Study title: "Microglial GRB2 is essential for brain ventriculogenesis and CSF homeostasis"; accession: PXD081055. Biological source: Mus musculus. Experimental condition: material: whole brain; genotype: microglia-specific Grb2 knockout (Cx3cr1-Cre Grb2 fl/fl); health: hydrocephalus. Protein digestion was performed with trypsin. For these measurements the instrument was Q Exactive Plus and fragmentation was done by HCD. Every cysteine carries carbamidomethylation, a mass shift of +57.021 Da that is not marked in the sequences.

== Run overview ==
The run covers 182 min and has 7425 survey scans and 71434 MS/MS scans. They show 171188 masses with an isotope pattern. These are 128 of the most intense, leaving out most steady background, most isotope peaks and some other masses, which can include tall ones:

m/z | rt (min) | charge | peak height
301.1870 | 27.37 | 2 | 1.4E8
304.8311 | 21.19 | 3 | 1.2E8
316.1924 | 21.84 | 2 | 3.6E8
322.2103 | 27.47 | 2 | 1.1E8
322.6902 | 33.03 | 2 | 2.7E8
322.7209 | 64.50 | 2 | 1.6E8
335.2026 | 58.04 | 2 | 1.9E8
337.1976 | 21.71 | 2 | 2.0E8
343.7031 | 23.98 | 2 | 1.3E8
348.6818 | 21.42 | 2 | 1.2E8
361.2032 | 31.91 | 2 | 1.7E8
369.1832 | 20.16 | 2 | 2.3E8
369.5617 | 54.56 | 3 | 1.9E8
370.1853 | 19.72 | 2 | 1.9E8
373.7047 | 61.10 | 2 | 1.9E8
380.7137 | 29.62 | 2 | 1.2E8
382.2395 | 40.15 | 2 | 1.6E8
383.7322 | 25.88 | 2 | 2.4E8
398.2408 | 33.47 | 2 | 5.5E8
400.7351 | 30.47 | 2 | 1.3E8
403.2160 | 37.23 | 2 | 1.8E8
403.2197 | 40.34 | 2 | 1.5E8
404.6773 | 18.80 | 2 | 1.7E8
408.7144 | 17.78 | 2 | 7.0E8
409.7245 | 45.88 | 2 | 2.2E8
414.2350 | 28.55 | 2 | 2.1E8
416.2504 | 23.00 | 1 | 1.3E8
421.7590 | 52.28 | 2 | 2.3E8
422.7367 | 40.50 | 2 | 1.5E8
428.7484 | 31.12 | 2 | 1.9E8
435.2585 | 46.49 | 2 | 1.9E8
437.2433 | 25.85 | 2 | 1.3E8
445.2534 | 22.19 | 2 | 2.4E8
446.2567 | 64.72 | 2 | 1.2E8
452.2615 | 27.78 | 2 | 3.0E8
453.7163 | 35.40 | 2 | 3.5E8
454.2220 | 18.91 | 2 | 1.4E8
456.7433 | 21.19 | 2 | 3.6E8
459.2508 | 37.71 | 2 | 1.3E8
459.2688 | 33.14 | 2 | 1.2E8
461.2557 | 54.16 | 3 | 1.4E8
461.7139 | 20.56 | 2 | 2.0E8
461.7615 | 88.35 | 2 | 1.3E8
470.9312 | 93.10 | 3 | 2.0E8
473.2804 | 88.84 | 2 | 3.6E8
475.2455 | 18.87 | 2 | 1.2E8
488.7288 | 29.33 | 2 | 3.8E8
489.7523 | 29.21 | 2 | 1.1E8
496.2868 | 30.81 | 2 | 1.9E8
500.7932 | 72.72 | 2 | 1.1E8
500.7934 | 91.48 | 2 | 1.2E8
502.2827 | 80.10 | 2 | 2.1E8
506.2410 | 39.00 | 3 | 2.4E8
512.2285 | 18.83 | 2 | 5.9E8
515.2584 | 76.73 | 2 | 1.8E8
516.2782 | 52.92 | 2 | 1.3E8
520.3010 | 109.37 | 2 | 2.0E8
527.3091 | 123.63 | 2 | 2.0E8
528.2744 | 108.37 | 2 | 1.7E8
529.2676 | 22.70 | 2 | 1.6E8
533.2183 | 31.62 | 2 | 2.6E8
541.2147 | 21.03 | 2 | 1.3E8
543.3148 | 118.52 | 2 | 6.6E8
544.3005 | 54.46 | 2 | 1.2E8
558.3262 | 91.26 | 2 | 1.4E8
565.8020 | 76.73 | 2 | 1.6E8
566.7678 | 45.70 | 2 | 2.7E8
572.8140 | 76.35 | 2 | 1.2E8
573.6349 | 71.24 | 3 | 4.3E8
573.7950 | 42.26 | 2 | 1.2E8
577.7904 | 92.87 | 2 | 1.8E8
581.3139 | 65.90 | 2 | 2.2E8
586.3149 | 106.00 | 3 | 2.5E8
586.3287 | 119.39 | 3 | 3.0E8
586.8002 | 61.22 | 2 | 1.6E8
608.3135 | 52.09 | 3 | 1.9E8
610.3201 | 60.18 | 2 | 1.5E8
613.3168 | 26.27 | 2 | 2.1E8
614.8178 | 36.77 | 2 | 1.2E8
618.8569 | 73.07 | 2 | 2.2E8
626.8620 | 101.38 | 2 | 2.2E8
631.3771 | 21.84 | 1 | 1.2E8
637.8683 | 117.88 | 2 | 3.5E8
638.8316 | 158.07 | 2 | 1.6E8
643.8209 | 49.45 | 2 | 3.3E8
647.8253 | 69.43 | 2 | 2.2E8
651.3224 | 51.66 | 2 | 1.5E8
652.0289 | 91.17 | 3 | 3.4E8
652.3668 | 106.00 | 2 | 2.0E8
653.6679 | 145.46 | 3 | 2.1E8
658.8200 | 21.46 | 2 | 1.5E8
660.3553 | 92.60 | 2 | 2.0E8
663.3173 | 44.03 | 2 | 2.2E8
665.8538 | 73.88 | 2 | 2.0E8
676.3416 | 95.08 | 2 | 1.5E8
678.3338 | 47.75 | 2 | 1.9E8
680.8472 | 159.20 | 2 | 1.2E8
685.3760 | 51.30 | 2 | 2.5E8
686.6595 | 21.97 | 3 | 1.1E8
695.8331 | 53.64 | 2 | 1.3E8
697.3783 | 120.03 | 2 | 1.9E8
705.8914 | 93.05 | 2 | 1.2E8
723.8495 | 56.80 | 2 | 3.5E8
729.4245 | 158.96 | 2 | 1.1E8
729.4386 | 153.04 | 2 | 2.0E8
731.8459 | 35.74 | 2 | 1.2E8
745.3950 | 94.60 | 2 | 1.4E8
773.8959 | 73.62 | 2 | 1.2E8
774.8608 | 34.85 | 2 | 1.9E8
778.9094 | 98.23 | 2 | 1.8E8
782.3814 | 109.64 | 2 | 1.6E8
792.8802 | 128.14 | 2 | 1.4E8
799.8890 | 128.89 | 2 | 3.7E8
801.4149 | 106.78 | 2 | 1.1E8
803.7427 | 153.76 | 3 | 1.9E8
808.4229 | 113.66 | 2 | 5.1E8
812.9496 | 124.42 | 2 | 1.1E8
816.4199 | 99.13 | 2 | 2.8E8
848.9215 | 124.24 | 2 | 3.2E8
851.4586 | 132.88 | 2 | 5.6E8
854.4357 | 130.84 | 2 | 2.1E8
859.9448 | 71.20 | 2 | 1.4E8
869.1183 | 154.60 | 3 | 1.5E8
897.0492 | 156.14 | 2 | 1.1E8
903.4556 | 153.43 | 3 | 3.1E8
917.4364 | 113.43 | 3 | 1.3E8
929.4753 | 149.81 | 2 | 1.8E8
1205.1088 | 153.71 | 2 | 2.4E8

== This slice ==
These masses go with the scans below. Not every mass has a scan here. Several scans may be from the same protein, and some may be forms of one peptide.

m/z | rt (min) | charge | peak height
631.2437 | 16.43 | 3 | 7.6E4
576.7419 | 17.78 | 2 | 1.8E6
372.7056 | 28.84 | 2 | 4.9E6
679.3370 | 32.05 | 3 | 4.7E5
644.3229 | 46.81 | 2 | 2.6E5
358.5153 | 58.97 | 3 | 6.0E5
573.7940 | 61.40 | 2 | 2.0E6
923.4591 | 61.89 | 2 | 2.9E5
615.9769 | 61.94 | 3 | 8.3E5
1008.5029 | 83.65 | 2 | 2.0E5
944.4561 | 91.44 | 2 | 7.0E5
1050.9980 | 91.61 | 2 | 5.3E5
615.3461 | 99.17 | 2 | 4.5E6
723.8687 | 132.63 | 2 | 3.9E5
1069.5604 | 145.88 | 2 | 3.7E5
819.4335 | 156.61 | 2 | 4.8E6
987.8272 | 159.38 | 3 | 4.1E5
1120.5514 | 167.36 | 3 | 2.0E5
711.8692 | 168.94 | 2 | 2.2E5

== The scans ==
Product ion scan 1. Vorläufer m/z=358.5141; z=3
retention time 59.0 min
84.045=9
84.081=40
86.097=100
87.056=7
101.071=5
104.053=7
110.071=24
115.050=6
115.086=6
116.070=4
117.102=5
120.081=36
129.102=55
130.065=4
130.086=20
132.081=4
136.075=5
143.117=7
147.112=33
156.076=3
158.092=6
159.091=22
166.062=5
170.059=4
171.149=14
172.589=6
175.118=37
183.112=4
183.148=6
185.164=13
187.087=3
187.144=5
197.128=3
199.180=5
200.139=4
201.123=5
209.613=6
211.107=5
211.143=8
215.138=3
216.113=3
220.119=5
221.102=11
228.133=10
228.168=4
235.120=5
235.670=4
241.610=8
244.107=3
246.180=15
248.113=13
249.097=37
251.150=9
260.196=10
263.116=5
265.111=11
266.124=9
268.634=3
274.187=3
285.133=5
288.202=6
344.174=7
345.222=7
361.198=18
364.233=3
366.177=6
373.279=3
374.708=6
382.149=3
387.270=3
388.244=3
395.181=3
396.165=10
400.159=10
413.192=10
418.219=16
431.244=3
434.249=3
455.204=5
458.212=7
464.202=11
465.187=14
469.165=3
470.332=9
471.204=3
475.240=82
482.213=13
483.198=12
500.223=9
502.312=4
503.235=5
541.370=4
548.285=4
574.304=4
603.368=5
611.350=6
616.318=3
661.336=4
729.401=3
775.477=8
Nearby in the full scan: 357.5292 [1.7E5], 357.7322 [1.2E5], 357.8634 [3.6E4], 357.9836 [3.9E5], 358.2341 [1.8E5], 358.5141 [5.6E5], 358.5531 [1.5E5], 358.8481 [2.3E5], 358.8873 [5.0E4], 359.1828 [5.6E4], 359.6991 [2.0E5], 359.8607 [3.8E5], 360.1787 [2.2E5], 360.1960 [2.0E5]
Peptide: QHFSVGGWR
Chance of being right: 99%
Runners-up: none found
Peak labels:
- y1, 175.118
- y2, 361.198
- y3, 418.219
- y3++, 209.613
- y4, 475.240
- y5, 574.304
- y6, 661.336
- b2, 266.124
- b3, 413.192
- b4, 500.223
- y1-NH3, 158.092
- y2-NH3, 344.174
- y2-NH3++, 172.589
- y4-NH3, 458.212
- b2-H2O, 248.113
- b2-NH3, 249.097
- b3-H2O, 395.181
- b3-NH3, 396.165
- b4-H2O, 482.213
- b4-NH3, 483.198
- b4-H2O++, 241.610
- a1, 101.071
- Imm-Q-NH3, 84.045
- Imm-H, 110.071
- Imm-F, 120.081
- Imm-W, 159.091
Probable second peptide in the scan: VVQVVKPHAPLIK, charge 4, m/z 357.73; its peaks: y1 147.112, y2 260.196, y3 373.279, y4 470.332, y5 541.370, y7 775.477

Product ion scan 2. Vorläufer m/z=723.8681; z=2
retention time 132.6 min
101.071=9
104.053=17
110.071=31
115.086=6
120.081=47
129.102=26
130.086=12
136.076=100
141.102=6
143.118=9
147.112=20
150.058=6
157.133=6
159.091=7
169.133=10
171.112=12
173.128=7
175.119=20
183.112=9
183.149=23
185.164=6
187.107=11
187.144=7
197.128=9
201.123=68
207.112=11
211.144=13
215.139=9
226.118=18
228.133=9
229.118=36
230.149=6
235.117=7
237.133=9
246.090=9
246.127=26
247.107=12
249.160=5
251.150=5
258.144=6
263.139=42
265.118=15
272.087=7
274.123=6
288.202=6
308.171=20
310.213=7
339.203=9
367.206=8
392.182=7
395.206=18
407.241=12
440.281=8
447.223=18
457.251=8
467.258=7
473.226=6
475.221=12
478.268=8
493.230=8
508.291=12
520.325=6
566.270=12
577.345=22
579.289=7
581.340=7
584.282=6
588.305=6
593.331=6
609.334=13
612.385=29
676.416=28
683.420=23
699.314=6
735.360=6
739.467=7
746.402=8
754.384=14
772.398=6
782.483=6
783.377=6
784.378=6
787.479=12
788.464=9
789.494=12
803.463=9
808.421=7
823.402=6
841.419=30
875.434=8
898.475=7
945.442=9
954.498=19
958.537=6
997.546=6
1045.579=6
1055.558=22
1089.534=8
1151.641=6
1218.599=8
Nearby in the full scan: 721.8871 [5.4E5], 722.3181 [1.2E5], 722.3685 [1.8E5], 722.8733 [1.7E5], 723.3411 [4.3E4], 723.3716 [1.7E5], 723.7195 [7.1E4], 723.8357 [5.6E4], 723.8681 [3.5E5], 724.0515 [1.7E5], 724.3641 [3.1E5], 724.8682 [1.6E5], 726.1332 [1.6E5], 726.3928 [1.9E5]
Peptide: DLYTLSGLHPSPF
Chance of being right: 99%
Runners-up: none found
Peak labels:
- y2, 263.139
- y4, 447.223
- y5, 584.282
- y7, 754.384
- y8, 841.419
- y9, 954.498
- y10, 1055.558
- y11, 1218.599
- b2, 229.118
- b3, 392.182
- b4, 493.230
- y5-H2O, 566.270
- y8-H2O, 823.402
- b4-H2O, 475.221
- b5-H2O, 588.305
- a2, 201.123
- int(LSG), 258.144
- int(GLH), 308.171
- int(SGLH), 395.206
- Imm-H, 110.071
- Imm-F, 120.081
- Imm-Y, 136.076

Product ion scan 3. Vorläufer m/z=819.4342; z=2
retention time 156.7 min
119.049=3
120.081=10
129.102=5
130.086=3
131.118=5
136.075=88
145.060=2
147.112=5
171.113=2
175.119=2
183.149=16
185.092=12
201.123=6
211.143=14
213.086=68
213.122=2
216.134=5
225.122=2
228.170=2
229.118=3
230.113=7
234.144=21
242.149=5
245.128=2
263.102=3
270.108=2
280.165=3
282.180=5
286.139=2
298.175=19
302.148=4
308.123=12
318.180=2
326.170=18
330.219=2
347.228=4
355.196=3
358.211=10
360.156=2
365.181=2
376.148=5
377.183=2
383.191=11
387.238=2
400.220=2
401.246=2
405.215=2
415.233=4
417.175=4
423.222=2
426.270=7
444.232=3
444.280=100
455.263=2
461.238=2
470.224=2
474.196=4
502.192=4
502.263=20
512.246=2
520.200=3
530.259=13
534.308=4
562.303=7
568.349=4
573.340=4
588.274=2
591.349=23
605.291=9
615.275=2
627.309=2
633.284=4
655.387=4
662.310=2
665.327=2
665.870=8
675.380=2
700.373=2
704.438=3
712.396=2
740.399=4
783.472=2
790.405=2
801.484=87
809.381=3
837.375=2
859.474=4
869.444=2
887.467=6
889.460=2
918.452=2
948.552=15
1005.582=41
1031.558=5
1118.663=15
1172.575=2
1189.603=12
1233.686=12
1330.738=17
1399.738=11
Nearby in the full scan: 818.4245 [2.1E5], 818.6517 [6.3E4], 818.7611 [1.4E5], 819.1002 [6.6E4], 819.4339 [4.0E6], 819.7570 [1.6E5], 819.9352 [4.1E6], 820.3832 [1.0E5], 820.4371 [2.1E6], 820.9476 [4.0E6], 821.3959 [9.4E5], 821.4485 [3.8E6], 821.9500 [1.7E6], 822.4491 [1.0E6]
Peptide: SGYPDIGFPLFPLSK
Chance of being right: 99%
Runners-up: none found
Peak labels:
- y1, 147.112
- y2, 234.144
- y3, 347.228
- y4, 444.280
- y5, 591.349
- y6, 704.438
- y7, 801.484
- y7++, 401.246
- y8, 948.552
- y9, 1005.582
- y10, 1118.663
- y11, 1233.686
- y12, 1330.738
- y12++, 665.870
- b2, 145.060
- b3, 308.123
- b5, 520.200
- b6, 633.284
- b8, 837.375
- y1-H2O, 129.102
- y1-NH3, 130.086
- y2-H2O, 216.134
- y4-H2O, 426.270
- y5-H2O, 573.340
- y7-H2O, 783.472
- b5-H2O, 502.192
- b6-H2O, 615.275
- a6, 605.291
- a8, 809.381
- int(IG), 171.113
- int(PL-CO), 183.149
- int(PD-CO), 185.092
- int(LS), 201.123
- int(PL), 211.143
- int(PD), 213.086
- int(DI), 229.118
- int(FP), 245.128
- int(PLS-H2O), 280.165
- int(DIG), 286.139
- int(PLS), 298.175
- int(GFP), 302.148
- int(IGF), 318.180
- int(PDI), 326.170
- int(FPL), 358.211
- int(YPD), 376.148
- int(PDIG), 383.191
- int(IGFP), 415.233
- int(PLFP), 455.263
- int(PDIGF), 530.259
- int(PLFPL), 568.349
- int(PDIGFP), 627.309
- Imm-F, 120.081
- Imm-Y, 136.075

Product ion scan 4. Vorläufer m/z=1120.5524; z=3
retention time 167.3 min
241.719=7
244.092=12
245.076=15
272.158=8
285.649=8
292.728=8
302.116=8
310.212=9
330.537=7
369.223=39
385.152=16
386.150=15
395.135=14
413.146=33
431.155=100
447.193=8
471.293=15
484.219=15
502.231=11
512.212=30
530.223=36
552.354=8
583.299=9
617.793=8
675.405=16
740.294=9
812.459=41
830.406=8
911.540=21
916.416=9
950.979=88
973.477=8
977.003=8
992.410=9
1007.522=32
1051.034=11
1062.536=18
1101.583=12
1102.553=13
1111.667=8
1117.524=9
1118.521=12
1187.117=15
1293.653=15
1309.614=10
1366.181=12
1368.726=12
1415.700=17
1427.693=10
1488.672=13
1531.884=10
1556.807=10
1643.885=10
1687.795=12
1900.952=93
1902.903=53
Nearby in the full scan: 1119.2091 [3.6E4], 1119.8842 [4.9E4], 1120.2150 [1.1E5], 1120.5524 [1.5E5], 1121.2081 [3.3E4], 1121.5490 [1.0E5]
Peptide: EDWVVDNEGLTSLPCQFEQSIVHSLQSLK selected as M+1
Chance of being right: 55%
Runners-up: EDWVVDN[Deamidated]EGLTSLPCQFEQSIVHSLQSLK, 35%
The 1 Da shift has two readings: isotope or deamidation.
Peak labels for the leading candidate:
- y6, 675.405
- y7, 812.459
- y8, 911.540
- y12, 1368.726
- y14, 1643.885
- y16, 1900.952
- y16++, 950.979
- y17++, 1007.522
- y18++, 1051.034
- b2, 245.076
- b3, 431.155
- b4, 530.223
- b3-H2O, 413.146
- b4-H2O, 512.212
- a4, 502.231
- int(NE), 244.092
- int(GLT), 272.158
- int(PCQ), 386.150

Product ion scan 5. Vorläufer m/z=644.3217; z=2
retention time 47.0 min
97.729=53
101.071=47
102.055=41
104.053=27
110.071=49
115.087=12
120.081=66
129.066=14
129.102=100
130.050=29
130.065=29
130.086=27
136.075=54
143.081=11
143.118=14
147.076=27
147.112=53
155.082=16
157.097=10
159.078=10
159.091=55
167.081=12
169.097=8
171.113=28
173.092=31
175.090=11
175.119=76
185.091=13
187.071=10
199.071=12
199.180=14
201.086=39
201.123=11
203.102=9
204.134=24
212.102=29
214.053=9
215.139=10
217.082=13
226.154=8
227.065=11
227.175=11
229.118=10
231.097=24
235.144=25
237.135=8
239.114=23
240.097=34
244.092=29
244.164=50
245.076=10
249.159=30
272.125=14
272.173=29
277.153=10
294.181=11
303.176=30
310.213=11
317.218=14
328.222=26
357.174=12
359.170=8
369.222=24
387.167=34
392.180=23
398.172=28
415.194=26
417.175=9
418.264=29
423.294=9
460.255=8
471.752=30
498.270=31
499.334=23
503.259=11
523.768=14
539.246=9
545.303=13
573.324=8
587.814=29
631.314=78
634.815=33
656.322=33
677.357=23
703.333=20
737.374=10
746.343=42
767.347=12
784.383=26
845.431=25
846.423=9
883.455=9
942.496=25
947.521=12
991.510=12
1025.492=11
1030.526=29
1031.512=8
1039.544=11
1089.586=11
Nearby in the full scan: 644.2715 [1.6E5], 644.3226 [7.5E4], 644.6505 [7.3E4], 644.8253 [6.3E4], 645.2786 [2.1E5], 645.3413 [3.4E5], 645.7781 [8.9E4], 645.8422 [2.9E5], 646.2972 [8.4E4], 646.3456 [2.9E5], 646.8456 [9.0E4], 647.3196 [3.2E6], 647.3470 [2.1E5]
Peptide: QQFVQSSSTFK selected as M+1
Chance of being right: 99%
Runners-up: none found
Peak labels:
- y1, 147.112
- y2, 294.181
- y6, 656.322
- y7, 784.383
- y8, 883.455
- y9, 1030.526
- b4, 503.259
- b5, 631.314
- y1-H2O, 129.102
- y1-NH3, 130.086
- y2-NH3, 277.153
- y7-NH3, 767.347
- b2-H2O, 239.114
- b2-NH3, 240.097
- b3-NH3, 387.167
- a1, 101.071
- p-H2O++, 634.815
- Imm-F, 120.081

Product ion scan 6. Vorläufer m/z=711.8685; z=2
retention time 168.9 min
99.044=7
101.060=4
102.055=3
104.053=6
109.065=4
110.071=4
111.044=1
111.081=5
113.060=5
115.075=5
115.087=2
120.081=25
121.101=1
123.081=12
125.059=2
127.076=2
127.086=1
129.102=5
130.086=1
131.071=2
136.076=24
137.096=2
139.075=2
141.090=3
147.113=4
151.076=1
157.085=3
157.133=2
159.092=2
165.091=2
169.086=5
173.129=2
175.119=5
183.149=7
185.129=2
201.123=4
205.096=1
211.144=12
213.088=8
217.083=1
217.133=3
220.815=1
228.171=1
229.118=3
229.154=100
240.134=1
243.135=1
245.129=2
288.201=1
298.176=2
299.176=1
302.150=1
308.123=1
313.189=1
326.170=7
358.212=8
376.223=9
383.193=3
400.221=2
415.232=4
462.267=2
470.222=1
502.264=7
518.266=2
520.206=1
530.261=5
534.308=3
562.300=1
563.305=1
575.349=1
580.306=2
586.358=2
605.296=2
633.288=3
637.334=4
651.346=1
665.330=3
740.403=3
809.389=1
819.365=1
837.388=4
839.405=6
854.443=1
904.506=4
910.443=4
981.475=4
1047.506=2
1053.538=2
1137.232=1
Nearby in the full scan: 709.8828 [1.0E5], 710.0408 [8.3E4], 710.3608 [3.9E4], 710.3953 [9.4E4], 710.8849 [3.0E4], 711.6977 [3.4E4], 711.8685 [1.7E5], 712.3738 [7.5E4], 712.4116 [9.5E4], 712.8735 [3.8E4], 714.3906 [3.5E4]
Compared with scan 3, the neutral mass is about 215.13 Da lighter. Shared peaks include scan 3's b3, b5, b6 and b8. Moved by the same mass: that scan's y4 to 229.154 (y2 here), y5 to 376.223 (y3 here), y7 to 586.358 (y5 here).
Peptide: SGYPDIGFPLFPL
Chance of being right: 99%
Runners-up: none found
Peak labels:
- y2, 229.154
- y3, 376.223
- y5, 586.358
- b3, 308.123
- b5, 520.206
- b6, 633.288
- b8, 837.388
- b10, 1047.506
- y2-H2O, 211.144
- y3-H2O, 358.212
- b8-H2O, 819.365
- a6, 605.296
- int(DI-CO), 201.123
- int(GF), 205.096
- int(PD), 213.088
- int(FP-CO), 217.133
- int(DI), 229.118
- int(FP), 245.129
- int(GFP), 302.150
- int(PDI), 326.170
- int(PDIG), 383.193
- int(IGFP), 415.232
- int(PDIGF), 530.261
- Imm-F, 120.081
- Imm-Y, 136.076

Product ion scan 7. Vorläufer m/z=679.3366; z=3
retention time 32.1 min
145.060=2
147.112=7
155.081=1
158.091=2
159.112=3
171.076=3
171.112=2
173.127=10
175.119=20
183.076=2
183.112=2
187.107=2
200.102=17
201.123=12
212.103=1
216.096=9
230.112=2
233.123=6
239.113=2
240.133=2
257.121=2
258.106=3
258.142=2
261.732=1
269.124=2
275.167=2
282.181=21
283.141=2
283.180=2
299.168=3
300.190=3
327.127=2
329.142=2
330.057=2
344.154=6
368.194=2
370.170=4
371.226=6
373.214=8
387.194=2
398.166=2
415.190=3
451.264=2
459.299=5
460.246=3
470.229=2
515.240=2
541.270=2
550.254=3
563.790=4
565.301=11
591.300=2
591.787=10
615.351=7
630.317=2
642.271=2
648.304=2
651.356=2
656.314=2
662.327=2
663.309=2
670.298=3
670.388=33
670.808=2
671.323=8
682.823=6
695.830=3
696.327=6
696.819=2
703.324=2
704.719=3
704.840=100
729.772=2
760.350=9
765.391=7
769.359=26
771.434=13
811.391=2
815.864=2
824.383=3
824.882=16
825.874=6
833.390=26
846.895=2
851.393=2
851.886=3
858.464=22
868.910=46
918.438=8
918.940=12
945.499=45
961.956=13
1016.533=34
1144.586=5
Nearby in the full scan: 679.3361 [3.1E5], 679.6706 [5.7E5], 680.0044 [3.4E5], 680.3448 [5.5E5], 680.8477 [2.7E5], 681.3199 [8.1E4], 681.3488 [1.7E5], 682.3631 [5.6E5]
Peptide: LSVAQEPETCRPHSTPAR
Chance of being right: 99%
Runners-up: none found
Peak labels:
- y1, 175.119
- y7, 765.391
- y9++, 541.270
- y10++, 591.787
- y11++, 656.314
- y12++, 704.840
- y13++, 769.359
- y14++, 833.390
- y15++, 868.910
- y16++, 918.438
- y17++, 961.956
- b2, 201.123
- b3, 300.190
- b4, 371.226
- y1-NH3, 158.091
- y12-H2O++, 695.830
- y12-NH3++, 696.327
- y13-H2O++, 760.350
- y14-H2O++, 824.383
- y14-NH3++, 824.882
- b2-H2O, 183.112
- b3-H2O, 282.181
- a2, 173.127
- int(SV-CO), 159.112
- int(VA), 171.112
- int(SV), 187.107
- int(AQ), 200.102
- int(QE-CO), 230.112
- int(SVA-H2O), 240.133
- int(QE), 258.106
- int(SVA), 258.142
- int(AQE), 329.142
- int(TCRP), 515.240
- y16++ isotope, 918.940

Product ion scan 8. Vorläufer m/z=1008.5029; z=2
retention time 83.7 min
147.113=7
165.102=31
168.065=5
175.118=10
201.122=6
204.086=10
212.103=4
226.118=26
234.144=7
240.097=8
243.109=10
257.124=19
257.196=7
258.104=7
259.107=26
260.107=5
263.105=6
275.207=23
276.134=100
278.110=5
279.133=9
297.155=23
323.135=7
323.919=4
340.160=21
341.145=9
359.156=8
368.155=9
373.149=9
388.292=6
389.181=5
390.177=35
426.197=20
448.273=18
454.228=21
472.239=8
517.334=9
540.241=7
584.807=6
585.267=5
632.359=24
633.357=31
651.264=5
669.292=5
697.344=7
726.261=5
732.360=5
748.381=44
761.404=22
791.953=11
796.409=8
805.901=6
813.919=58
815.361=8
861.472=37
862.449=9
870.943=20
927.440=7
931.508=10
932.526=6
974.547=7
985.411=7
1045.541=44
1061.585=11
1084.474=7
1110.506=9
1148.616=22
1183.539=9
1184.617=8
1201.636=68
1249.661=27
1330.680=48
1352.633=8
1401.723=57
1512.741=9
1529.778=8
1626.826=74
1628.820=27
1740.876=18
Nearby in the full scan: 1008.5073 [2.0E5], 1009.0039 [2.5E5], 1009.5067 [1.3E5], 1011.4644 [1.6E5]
Peptide: FQNPQAEGVNAVEDEIKK
Chance of being right: 99%
Runners-up: none found
Peak labels:
- y1, 147.113
- y2, 275.207
- y3, 388.292
- y4, 517.334
- y5, 632.359
- y6, 761.404
- y8, 931.508
- y9, 1045.541
- y11, 1201.636
- y12, 1330.680
- y13, 1401.723
- y14, 1529.778
- y15, 1626.826
- y15++, 813.919
- y16, 1740.876
- y16++, 870.943
- b2, 276.134
- b3, 390.177
- b7, 815.361
- y2-H2O, 257.196
- y11-NH3, 1184.617
- y14-NH3, 1512.741
- b2-NH3, 259.107
- b3-NH3, 373.149
- b6-NH3, 669.292
- int(NP), 212.103
- int(PQ), 226.118
- int(QN), 243.109
- int(PQA), 297.155
- int(QNP), 340.160
- int(PQAE), 426.197

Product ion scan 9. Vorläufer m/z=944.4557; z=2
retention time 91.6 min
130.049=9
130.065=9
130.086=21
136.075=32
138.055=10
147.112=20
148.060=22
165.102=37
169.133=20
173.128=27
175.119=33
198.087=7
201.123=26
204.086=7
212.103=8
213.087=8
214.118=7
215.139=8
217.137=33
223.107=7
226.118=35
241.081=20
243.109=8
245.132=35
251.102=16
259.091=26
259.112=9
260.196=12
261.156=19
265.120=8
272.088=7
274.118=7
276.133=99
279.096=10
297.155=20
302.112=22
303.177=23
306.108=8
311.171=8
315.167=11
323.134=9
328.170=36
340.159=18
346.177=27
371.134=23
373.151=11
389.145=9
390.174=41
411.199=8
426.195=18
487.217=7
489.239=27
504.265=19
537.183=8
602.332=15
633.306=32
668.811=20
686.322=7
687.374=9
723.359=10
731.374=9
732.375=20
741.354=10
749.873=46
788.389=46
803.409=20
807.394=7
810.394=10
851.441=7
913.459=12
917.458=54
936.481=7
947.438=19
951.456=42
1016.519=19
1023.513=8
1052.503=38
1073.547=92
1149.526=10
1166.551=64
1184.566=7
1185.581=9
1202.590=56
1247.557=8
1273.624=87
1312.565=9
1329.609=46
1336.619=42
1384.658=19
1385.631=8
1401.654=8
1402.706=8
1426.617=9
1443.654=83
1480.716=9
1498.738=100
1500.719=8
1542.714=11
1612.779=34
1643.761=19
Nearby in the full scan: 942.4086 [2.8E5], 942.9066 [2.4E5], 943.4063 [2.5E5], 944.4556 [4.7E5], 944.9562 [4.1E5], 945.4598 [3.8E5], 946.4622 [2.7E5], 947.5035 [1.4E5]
Compared with scan 8, this peptide measures about 128.09 Da lighter. The peaks in common include that scan's b2, b3 and y1. Shifted by that mass: scan 8's y3 to 260.196 (y2 here), y5 to 504.265 (y4 here), y6 to 633.306 (y5 here), y8 to 803.409 (y7 here), y9 to 917.458 (y8 here).
Peptide: FQNPQAEGVNAVEDEIK
Chance of being right: 99%
Runners-up: none found
Peak labels:
- y1, 147.112
- y2, 260.196
- y4, 504.265
- y5, 633.306
- y6, 732.375
- y7, 803.409
- y8, 917.458
- y9, 1016.519
- y10, 1073.547
- y11, 1202.590
- y12, 1273.624
- y14, 1498.738
- y14++, 749.873
- y15, 1612.779
- b2, 276.133
- b3, 390.174
- b6, 686.322
- b13, 1384.658
- y1-NH3, 130.086
- y11-H2O, 1184.566
- y14-H2O, 1480.716
- y14-NH3++, 741.354
- b2-NH3, 259.112
- b3-NH3, 373.151
- int(PQA), 297.155
- int(QNP), 340.159
- int(NPQA), 411.199
- int(PQAE), 426.195

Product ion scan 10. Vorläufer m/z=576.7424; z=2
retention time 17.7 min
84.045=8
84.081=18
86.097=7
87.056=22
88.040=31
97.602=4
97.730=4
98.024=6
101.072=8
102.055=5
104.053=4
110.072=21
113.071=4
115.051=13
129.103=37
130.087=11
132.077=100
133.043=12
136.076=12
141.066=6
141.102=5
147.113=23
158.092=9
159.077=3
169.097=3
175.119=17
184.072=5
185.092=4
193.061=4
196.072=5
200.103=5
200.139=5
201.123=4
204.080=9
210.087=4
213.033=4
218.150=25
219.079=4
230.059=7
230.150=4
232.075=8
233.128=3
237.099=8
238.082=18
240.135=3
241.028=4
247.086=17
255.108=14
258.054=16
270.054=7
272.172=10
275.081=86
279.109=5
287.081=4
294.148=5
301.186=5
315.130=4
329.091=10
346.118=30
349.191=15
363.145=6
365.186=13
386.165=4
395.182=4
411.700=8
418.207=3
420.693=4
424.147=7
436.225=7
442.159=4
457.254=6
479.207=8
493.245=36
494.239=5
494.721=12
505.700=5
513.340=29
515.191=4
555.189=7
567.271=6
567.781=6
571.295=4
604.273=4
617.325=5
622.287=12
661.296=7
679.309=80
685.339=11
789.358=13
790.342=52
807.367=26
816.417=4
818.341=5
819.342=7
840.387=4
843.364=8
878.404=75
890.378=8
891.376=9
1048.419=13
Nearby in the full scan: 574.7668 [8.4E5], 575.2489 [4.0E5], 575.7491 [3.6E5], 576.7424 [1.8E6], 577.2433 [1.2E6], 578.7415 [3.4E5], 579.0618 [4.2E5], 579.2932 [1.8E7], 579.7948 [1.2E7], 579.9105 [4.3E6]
Peptide: NCAQGEGSMAK
Chance of being right: 99%
Runners-up: none found
Peak labels:
- y1, 147.113
- y2, 218.150
- y3, 349.191
- y4, 436.225
- y5, 493.245
- y6, 622.287
- y7, 679.309
- y8, 807.367
- y9, 878.404
- b2, 275.081
- b3, 346.118
- y1-H2O, 129.103
- y1-NH3, 130.087
- y2-H2O, 200.139
- y2-NH3, 201.123
- y4-H2O, 418.207
- y6-H2O, 604.273
- y7-H2O, 661.296
- y8-H2O, 789.358
- y8-NH3, 790.342
- y8-H2O++, 395.182
- b2-NH3, 258.054
- b3-NH3, 329.091
- a1, 87.056
- a2, 247.086
- int(AQ), 200.103
- int(CA-CO), 204.080
- int(SM), 219.079
- int(CA), 232.075
- int(QGE), 315.130
- int(AQGE), 386.165
- Imm-E-H2O, 84.045
- Imm-K-NH3, 84.081
- Imm-Q, 101.072
- Imm-E, 102.055
- Imm-M, 104.053
- Imm-C(cam), 133.043

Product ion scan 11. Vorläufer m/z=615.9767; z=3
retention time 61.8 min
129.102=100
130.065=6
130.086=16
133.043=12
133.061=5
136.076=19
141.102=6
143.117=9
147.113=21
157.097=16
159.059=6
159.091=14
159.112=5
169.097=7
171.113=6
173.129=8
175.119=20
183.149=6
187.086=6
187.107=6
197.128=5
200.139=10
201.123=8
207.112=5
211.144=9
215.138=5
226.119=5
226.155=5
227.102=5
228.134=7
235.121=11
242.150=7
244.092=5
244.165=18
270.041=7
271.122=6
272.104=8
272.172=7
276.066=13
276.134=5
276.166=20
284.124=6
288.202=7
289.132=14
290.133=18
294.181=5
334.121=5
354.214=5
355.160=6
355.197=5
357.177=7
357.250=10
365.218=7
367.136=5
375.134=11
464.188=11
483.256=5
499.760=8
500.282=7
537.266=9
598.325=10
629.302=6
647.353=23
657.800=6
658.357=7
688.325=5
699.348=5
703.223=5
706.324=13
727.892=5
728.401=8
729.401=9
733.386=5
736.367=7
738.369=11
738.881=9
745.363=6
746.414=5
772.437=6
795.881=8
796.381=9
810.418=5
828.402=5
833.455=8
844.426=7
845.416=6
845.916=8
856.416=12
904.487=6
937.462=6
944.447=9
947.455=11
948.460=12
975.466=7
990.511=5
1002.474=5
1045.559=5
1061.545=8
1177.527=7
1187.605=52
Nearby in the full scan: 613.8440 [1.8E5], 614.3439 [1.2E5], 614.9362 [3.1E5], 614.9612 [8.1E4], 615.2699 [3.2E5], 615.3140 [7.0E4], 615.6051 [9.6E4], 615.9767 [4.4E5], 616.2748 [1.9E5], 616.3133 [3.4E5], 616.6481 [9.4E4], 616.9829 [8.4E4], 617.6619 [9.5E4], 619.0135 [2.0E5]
Peptide: GVVDCKPGEASVFQQPK
Chance of being right: 99%
Runners-up: none found
Peak labels:
- y1, 147.113
- y2, 244.165
- y4, 500.282
- y5, 647.353
- y6, 746.414
- y7, 833.455
- y8, 904.487
- y11, 1187.605
- y12++, 658.357
- y13++, 738.369
- y14++, 795.881
- y15++, 845.416
- b2, 157.097
- y1-NH3, 130.086
- y2-H2O, 226.155
- y3-H2O, 354.214
- y3-NH3, 355.197
- y4-NH3, 483.256
- y10-NH3++, 537.266
- a2, 129.102
- int(PGE), 284.124
- int(PGEA), 355.160
- int(VDC), 375.134
- Imm-C(cam), 133.043
- y14++ isotope, 796.381
- y15++ isotope, 845.916

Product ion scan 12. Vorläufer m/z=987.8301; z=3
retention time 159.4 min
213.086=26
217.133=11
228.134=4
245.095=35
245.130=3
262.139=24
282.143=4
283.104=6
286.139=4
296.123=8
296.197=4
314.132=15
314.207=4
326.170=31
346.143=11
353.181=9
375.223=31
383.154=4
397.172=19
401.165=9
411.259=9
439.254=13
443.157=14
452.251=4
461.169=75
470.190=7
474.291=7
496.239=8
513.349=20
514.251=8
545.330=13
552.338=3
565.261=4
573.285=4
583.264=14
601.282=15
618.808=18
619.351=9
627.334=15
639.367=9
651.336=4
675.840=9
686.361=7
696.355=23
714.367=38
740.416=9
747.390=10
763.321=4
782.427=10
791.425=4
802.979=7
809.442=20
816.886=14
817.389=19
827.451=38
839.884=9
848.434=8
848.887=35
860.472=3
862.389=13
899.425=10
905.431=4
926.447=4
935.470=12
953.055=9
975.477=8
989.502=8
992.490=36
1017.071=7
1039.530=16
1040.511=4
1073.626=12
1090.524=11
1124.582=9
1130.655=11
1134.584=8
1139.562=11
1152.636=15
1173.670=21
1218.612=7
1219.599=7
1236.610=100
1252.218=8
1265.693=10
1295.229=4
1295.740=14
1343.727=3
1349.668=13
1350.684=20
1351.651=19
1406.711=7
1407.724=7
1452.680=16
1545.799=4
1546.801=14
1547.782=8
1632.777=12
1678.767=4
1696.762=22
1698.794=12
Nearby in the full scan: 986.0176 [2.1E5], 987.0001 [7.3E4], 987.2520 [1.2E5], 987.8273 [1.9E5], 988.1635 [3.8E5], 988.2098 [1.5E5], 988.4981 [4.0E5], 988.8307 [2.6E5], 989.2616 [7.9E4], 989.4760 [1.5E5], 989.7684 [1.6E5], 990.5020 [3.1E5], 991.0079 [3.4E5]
Peptide: SPDTSLLLPDLLPM[Oxidation]TDPFGSTSDAVIDK
Chance of being right: 98%
Runners-up: none found
Peak labels:
- y2, 262.139
- y3, 375.223
- y4, 474.291
- y5, 545.330
- y7, 747.390
- y8, 848.434
- y9, 935.470
- y10, 992.490
- y11, 1139.562
- y12, 1236.610
- y12++, 618.808
- y13, 1351.651
- y14, 1452.680
- y16, 1696.762
- y16++, 848.887
- y17++, 905.431
- b4, 401.165
- b6, 601.282
- b7, 714.367
- b8, 827.451
- b10, 1039.530
- b12, 1265.693
- y12-H2O, 1218.612
- y16-CH4SO, 1632.777
- y16-H2O, 1678.767
- y16-CH4SO++, 816.886
- y16-H2O++, 839.884
- b4-H2O, 383.154
- b5-H2O, 470.190
- b7-H2O, 696.355
- b8-H2O, 809.442
- a6, 573.285
- int(PD), 213.086
- int(PF-CO), 217.133
- int(PM[Oxidation]), 245.095
- int(PF), 245.130
- int(DAV), 286.139
- int(PDT-H2O), 296.123
- int(SLL-H2O), 296.197
- int(PDT), 314.132
- int(SLL), 314.207
- int(LPD), 326.170
- int(PM[Oxidation]T), 346.143
- int(LLPD), 439.254
- int(PM[Oxidation]TD), 461.169
- int(PDTSL), 514.251
- int(PDTSLL), 627.334
- y16-CH4SO++ isotope, 817.389

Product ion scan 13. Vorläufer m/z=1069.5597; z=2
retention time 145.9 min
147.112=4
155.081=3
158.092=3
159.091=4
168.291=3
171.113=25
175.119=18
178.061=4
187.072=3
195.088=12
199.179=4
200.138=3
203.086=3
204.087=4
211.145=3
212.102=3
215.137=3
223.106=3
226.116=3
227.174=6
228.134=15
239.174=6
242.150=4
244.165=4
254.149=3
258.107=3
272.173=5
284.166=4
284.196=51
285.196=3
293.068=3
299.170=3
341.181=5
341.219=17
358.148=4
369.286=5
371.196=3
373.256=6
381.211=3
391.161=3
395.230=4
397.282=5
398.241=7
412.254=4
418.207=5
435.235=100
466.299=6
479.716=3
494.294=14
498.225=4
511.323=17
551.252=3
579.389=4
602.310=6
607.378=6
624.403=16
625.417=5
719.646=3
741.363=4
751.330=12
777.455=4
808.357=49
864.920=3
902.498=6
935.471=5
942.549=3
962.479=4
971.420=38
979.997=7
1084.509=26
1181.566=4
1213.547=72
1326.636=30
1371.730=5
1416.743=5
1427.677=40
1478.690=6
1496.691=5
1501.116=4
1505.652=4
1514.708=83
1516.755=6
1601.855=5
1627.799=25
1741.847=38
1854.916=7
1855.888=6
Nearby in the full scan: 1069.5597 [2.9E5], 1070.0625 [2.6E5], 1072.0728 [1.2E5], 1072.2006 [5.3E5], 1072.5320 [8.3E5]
Peptide: AVLLNLSTIELYGSNDPYR
Chance of being right: 99%
Runners-up: none found
Peak labels:
- y1, 175.119
- y3, 435.235
- y6, 751.330
- y7, 808.357
- y8, 971.420
- y9, 1084.509
- y10, 1213.547
- y11, 1326.636
- y12, 1427.677
- y13, 1514.708
- y14, 1627.799
- y15, 1741.847
- y16, 1854.916
- b2, 171.113
- b3, 284.196
- b4, 397.282
- b5, 511.323
- b6, 624.403
- y1-NH3, 158.092
- y3-NH3, 418.207
- y13-H2O, 1496.691
- b5-NH3, 494.294
- b6-NH3, 607.378
- a4, 369.286
- int(LL-CO), 199.179
- int(LN-CO), 200.138
- int(TI), 215.137
- int(LL), 227.174
- int(LN), 228.134
- int(LLN), 341.219

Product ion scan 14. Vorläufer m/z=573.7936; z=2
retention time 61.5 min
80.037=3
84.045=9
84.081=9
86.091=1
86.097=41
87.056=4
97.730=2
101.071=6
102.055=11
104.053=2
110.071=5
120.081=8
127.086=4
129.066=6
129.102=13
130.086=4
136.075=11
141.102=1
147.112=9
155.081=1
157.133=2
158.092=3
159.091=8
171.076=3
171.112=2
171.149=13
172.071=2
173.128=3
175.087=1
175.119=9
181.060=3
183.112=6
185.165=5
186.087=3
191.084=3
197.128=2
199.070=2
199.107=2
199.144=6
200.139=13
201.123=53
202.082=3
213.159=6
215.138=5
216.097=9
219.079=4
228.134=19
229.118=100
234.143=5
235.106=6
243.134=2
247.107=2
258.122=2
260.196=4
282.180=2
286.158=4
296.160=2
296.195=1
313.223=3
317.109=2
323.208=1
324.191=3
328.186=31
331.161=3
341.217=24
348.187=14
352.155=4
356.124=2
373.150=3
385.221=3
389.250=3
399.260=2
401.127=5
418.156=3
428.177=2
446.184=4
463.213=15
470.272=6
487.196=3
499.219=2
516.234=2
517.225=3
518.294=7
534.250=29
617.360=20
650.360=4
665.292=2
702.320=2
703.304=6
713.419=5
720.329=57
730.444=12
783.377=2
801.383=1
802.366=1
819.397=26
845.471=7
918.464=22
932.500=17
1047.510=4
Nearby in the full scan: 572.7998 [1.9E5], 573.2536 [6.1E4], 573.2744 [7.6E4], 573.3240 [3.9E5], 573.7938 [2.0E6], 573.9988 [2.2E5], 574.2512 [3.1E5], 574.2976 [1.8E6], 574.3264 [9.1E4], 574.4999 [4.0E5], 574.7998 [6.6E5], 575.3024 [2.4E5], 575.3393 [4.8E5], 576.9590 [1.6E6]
Peptide: VEVVWADNSK
Chance of being right: 99%
Runners-up: none found
Peak labels:
- y1, 147.112
- y2, 234.143
- y3, 348.187
- y4, 463.213
- y5, 534.250
- y6, 720.329
- y7, 819.397
- y8, 918.464
- y9, 1047.510
- b2, 229.118
- b3, 328.186
- y1-H2O, 129.102
- y1-NH3, 130.086
- y3-NH3, 331.161
- y4-NH3, 446.184
- y5-H2O, 516.234
- y5-NH3, 517.225
- y6-H2O, 702.320
- y6-NH3, 703.304
- y6-NH3++, 352.155
- y7-H2O, 801.383
- y7-NH3, 802.366
- a2, 201.123
- int(VV-CO), 171.149
- int(VV), 199.144
- int(NS), 202.082
- int(WA), 258.122
- int(DNS), 317.109
- int(WAD), 373.150
- int(VVW), 385.221
- int(WADN), 487.196
- Imm-E-H2O, 84.045
- Imm-K-NH3, 84.081
- Imm-N, 87.056
- Imm-E, 102.055
- Imm-W, 159.091

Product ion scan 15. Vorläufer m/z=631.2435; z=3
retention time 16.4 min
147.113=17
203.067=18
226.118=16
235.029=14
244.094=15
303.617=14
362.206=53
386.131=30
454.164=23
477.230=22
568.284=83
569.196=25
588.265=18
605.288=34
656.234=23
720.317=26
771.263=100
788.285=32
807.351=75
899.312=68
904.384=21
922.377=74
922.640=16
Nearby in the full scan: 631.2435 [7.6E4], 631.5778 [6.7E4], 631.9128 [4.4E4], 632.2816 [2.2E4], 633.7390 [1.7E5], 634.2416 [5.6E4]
Peptide: DSGHGDSDQADSDQDTNK
Chance of being right: 99%
Runners-up: none found
Peak labels:
- y1, 147.113
- y3, 362.206
- y4, 477.230
- y5, 605.288
- y6, 720.317
- y7, 807.351
- y8, 922.377
- b2, 203.067
- b5, 454.164
- b6, 569.196
- b7, 656.234
- b8, 771.263
- b8++, 386.131
- b9, 899.312
- y5-NH3, 588.265
- int(DQ), 244.094

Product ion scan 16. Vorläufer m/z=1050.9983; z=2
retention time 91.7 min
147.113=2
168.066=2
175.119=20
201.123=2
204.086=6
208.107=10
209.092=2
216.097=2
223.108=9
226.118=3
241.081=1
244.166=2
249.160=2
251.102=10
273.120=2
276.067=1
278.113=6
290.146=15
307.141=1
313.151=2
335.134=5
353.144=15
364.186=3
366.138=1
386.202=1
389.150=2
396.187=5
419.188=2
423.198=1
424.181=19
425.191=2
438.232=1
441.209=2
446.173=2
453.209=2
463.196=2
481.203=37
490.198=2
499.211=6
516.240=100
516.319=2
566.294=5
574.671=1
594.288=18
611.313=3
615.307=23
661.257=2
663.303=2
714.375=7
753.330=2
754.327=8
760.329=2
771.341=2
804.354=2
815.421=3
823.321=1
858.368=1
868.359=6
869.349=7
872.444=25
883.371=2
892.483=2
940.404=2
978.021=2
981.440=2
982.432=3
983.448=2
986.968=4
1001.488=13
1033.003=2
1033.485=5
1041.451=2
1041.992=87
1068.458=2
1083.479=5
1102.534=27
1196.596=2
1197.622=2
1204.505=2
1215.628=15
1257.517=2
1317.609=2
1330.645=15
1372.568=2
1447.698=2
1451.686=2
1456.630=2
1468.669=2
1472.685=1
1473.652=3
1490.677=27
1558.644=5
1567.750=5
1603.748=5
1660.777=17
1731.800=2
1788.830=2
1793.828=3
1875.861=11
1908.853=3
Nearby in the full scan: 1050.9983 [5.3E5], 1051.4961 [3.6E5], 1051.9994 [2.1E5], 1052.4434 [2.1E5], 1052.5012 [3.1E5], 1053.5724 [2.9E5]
Peptide: QPSGAGLCDITEGTVVPEDR
Chance of being right: 99%
Runners-up: none found
Peak labels:
- y1, 175.119
- y2, 290.146
- y3, 419.188
- y4, 516.240
- y5, 615.307
- y6, 714.375
- y7, 815.421
- y8, 872.444
- y9, 1001.488
- y10, 1102.534
- y11, 1215.628
- y12, 1330.645
- y13, 1490.677
- y14, 1603.748
- y15, 1660.777
- y16, 1731.800
- y17, 1788.830
- y18, 1875.861
- y19++, 986.968
- b2, 226.118
- b3, 313.151
- b5, 441.209
- b7, 611.313
- b8, 771.341
- y2-NH3, 273.120
- y4-NH3, 499.211
- y11-H2O, 1197.622
- y13-NH3, 1473.652
- b2-H2O, 208.107
- b2-NH3, 209.092
- b4-NH3, 353.144
- b5-H2O, 423.198
- b5-NH3, 424.181
- b6-NH3, 481.203
- b7-NH3, 594.288
- b8-H2O, 753.330
- b9-H2O, 868.359
- b9-NH3, 869.349
- b10-H2O, 981.440
- b10-NH3, 982.432
- b11-NH3, 1083.479
- b15-H2O, 1468.669
- b16-H2O, 1567.750
- b18-H2O, 1793.828
- b19-H2O, 1908.853
- p-H2O++, 1041.992
- int(TV), 201.123
- int(SGA), 216.097
- int(LCD), 389.150
- int(GLCD), 446.173
- int(CDIT), 490.198

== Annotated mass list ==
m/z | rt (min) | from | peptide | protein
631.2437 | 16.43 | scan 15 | DSGHGDSDQADSDQDTNK | Pcdh17
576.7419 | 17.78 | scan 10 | NCAQGEGSMAK | Ube2o
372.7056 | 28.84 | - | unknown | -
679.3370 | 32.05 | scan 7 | LSVAQEPETCRPHSTPAR | Plppr2 (or a close relative)
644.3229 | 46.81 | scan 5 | QQFVQSSSTFK selected as M+1 | Pcdh17
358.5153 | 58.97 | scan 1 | QHFSVGGWR | Ube2o
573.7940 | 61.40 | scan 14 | VEVVWADNSK | Ube2o
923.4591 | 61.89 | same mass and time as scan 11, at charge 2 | GVVDCKPGEASVFQQPK | Exoc2
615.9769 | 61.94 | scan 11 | GVVDCKPGEASVFQQPK | Exoc2
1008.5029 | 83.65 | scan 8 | FQNPQAEGVNAVEDEIKK | Aak1
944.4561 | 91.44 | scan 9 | FQNPQAEGVNAVEDEIK | Aak1
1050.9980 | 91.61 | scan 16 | QPSGAGLCDITEGTVVPEDR | Stxbp5
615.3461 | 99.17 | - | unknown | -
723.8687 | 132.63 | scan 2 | DLYTLSGLHPSPF | Plppr2 (or a close relative)
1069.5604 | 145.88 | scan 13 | AVLLNLSTIELYGSNDPYR | Stxbp5
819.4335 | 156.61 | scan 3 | SGYPDIGFPLFPLSK | Ube2o
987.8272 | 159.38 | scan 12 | SPDTSLLLPDLLPM[Oxidation]TDPFGSTSDAVIDK | Aak1
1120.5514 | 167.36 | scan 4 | EDWVVDNEGLTSLPCQFEQSIVHSLQSLK selected as M+1 (uncertain) | Exoc2
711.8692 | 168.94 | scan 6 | SGYPDIGFPLFPL | Ube2o

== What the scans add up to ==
- Scans 1, 3, 6, 10 and 14: 5 peptides of (E3-independent) E2 ubiquitin-conjugating enzyme UBE2O (Ube2o, Q6ZPJ3). These scans cover residues 369-379, 685-694, 1126-1134 and 1245-1259 of its 1288 residues.
- Scans 2 and 7: 2 peptides of Isoform 2 of Phospholipid phosphatase-related protein type 2 (Plppr2, Q8VCY8-2). These scans cover residues 317-334 and 423-435 of its 452 residues. Each could also come from a close relative.
- Scans 4 and 11: 2 peptides of Exocyst complex component 2 (Exoc2, Q9D4H1). These scans cover residues 605-650 of its 924 residues.
- Scans 5 and 15: 2 peptides of Protocadherin 17 (Pcdh17, Q5HZI5). These scans cover residues 868-878 and 887-904 of its 1157 residues.
- Scans 8, 9 and 12: 3 peptides of AP2-associated protein kinase 1 (Aak1, Q3UHJ0). These scans cover residues 202-219 and 795-822 of its 959 residues.
- Scans 13 and 16: 2 peptides of Syntaxin-binding protein 5 (Stxbp5, Q8K400). These scans cover residues 662-680 and 691-710 of its 1152 residues.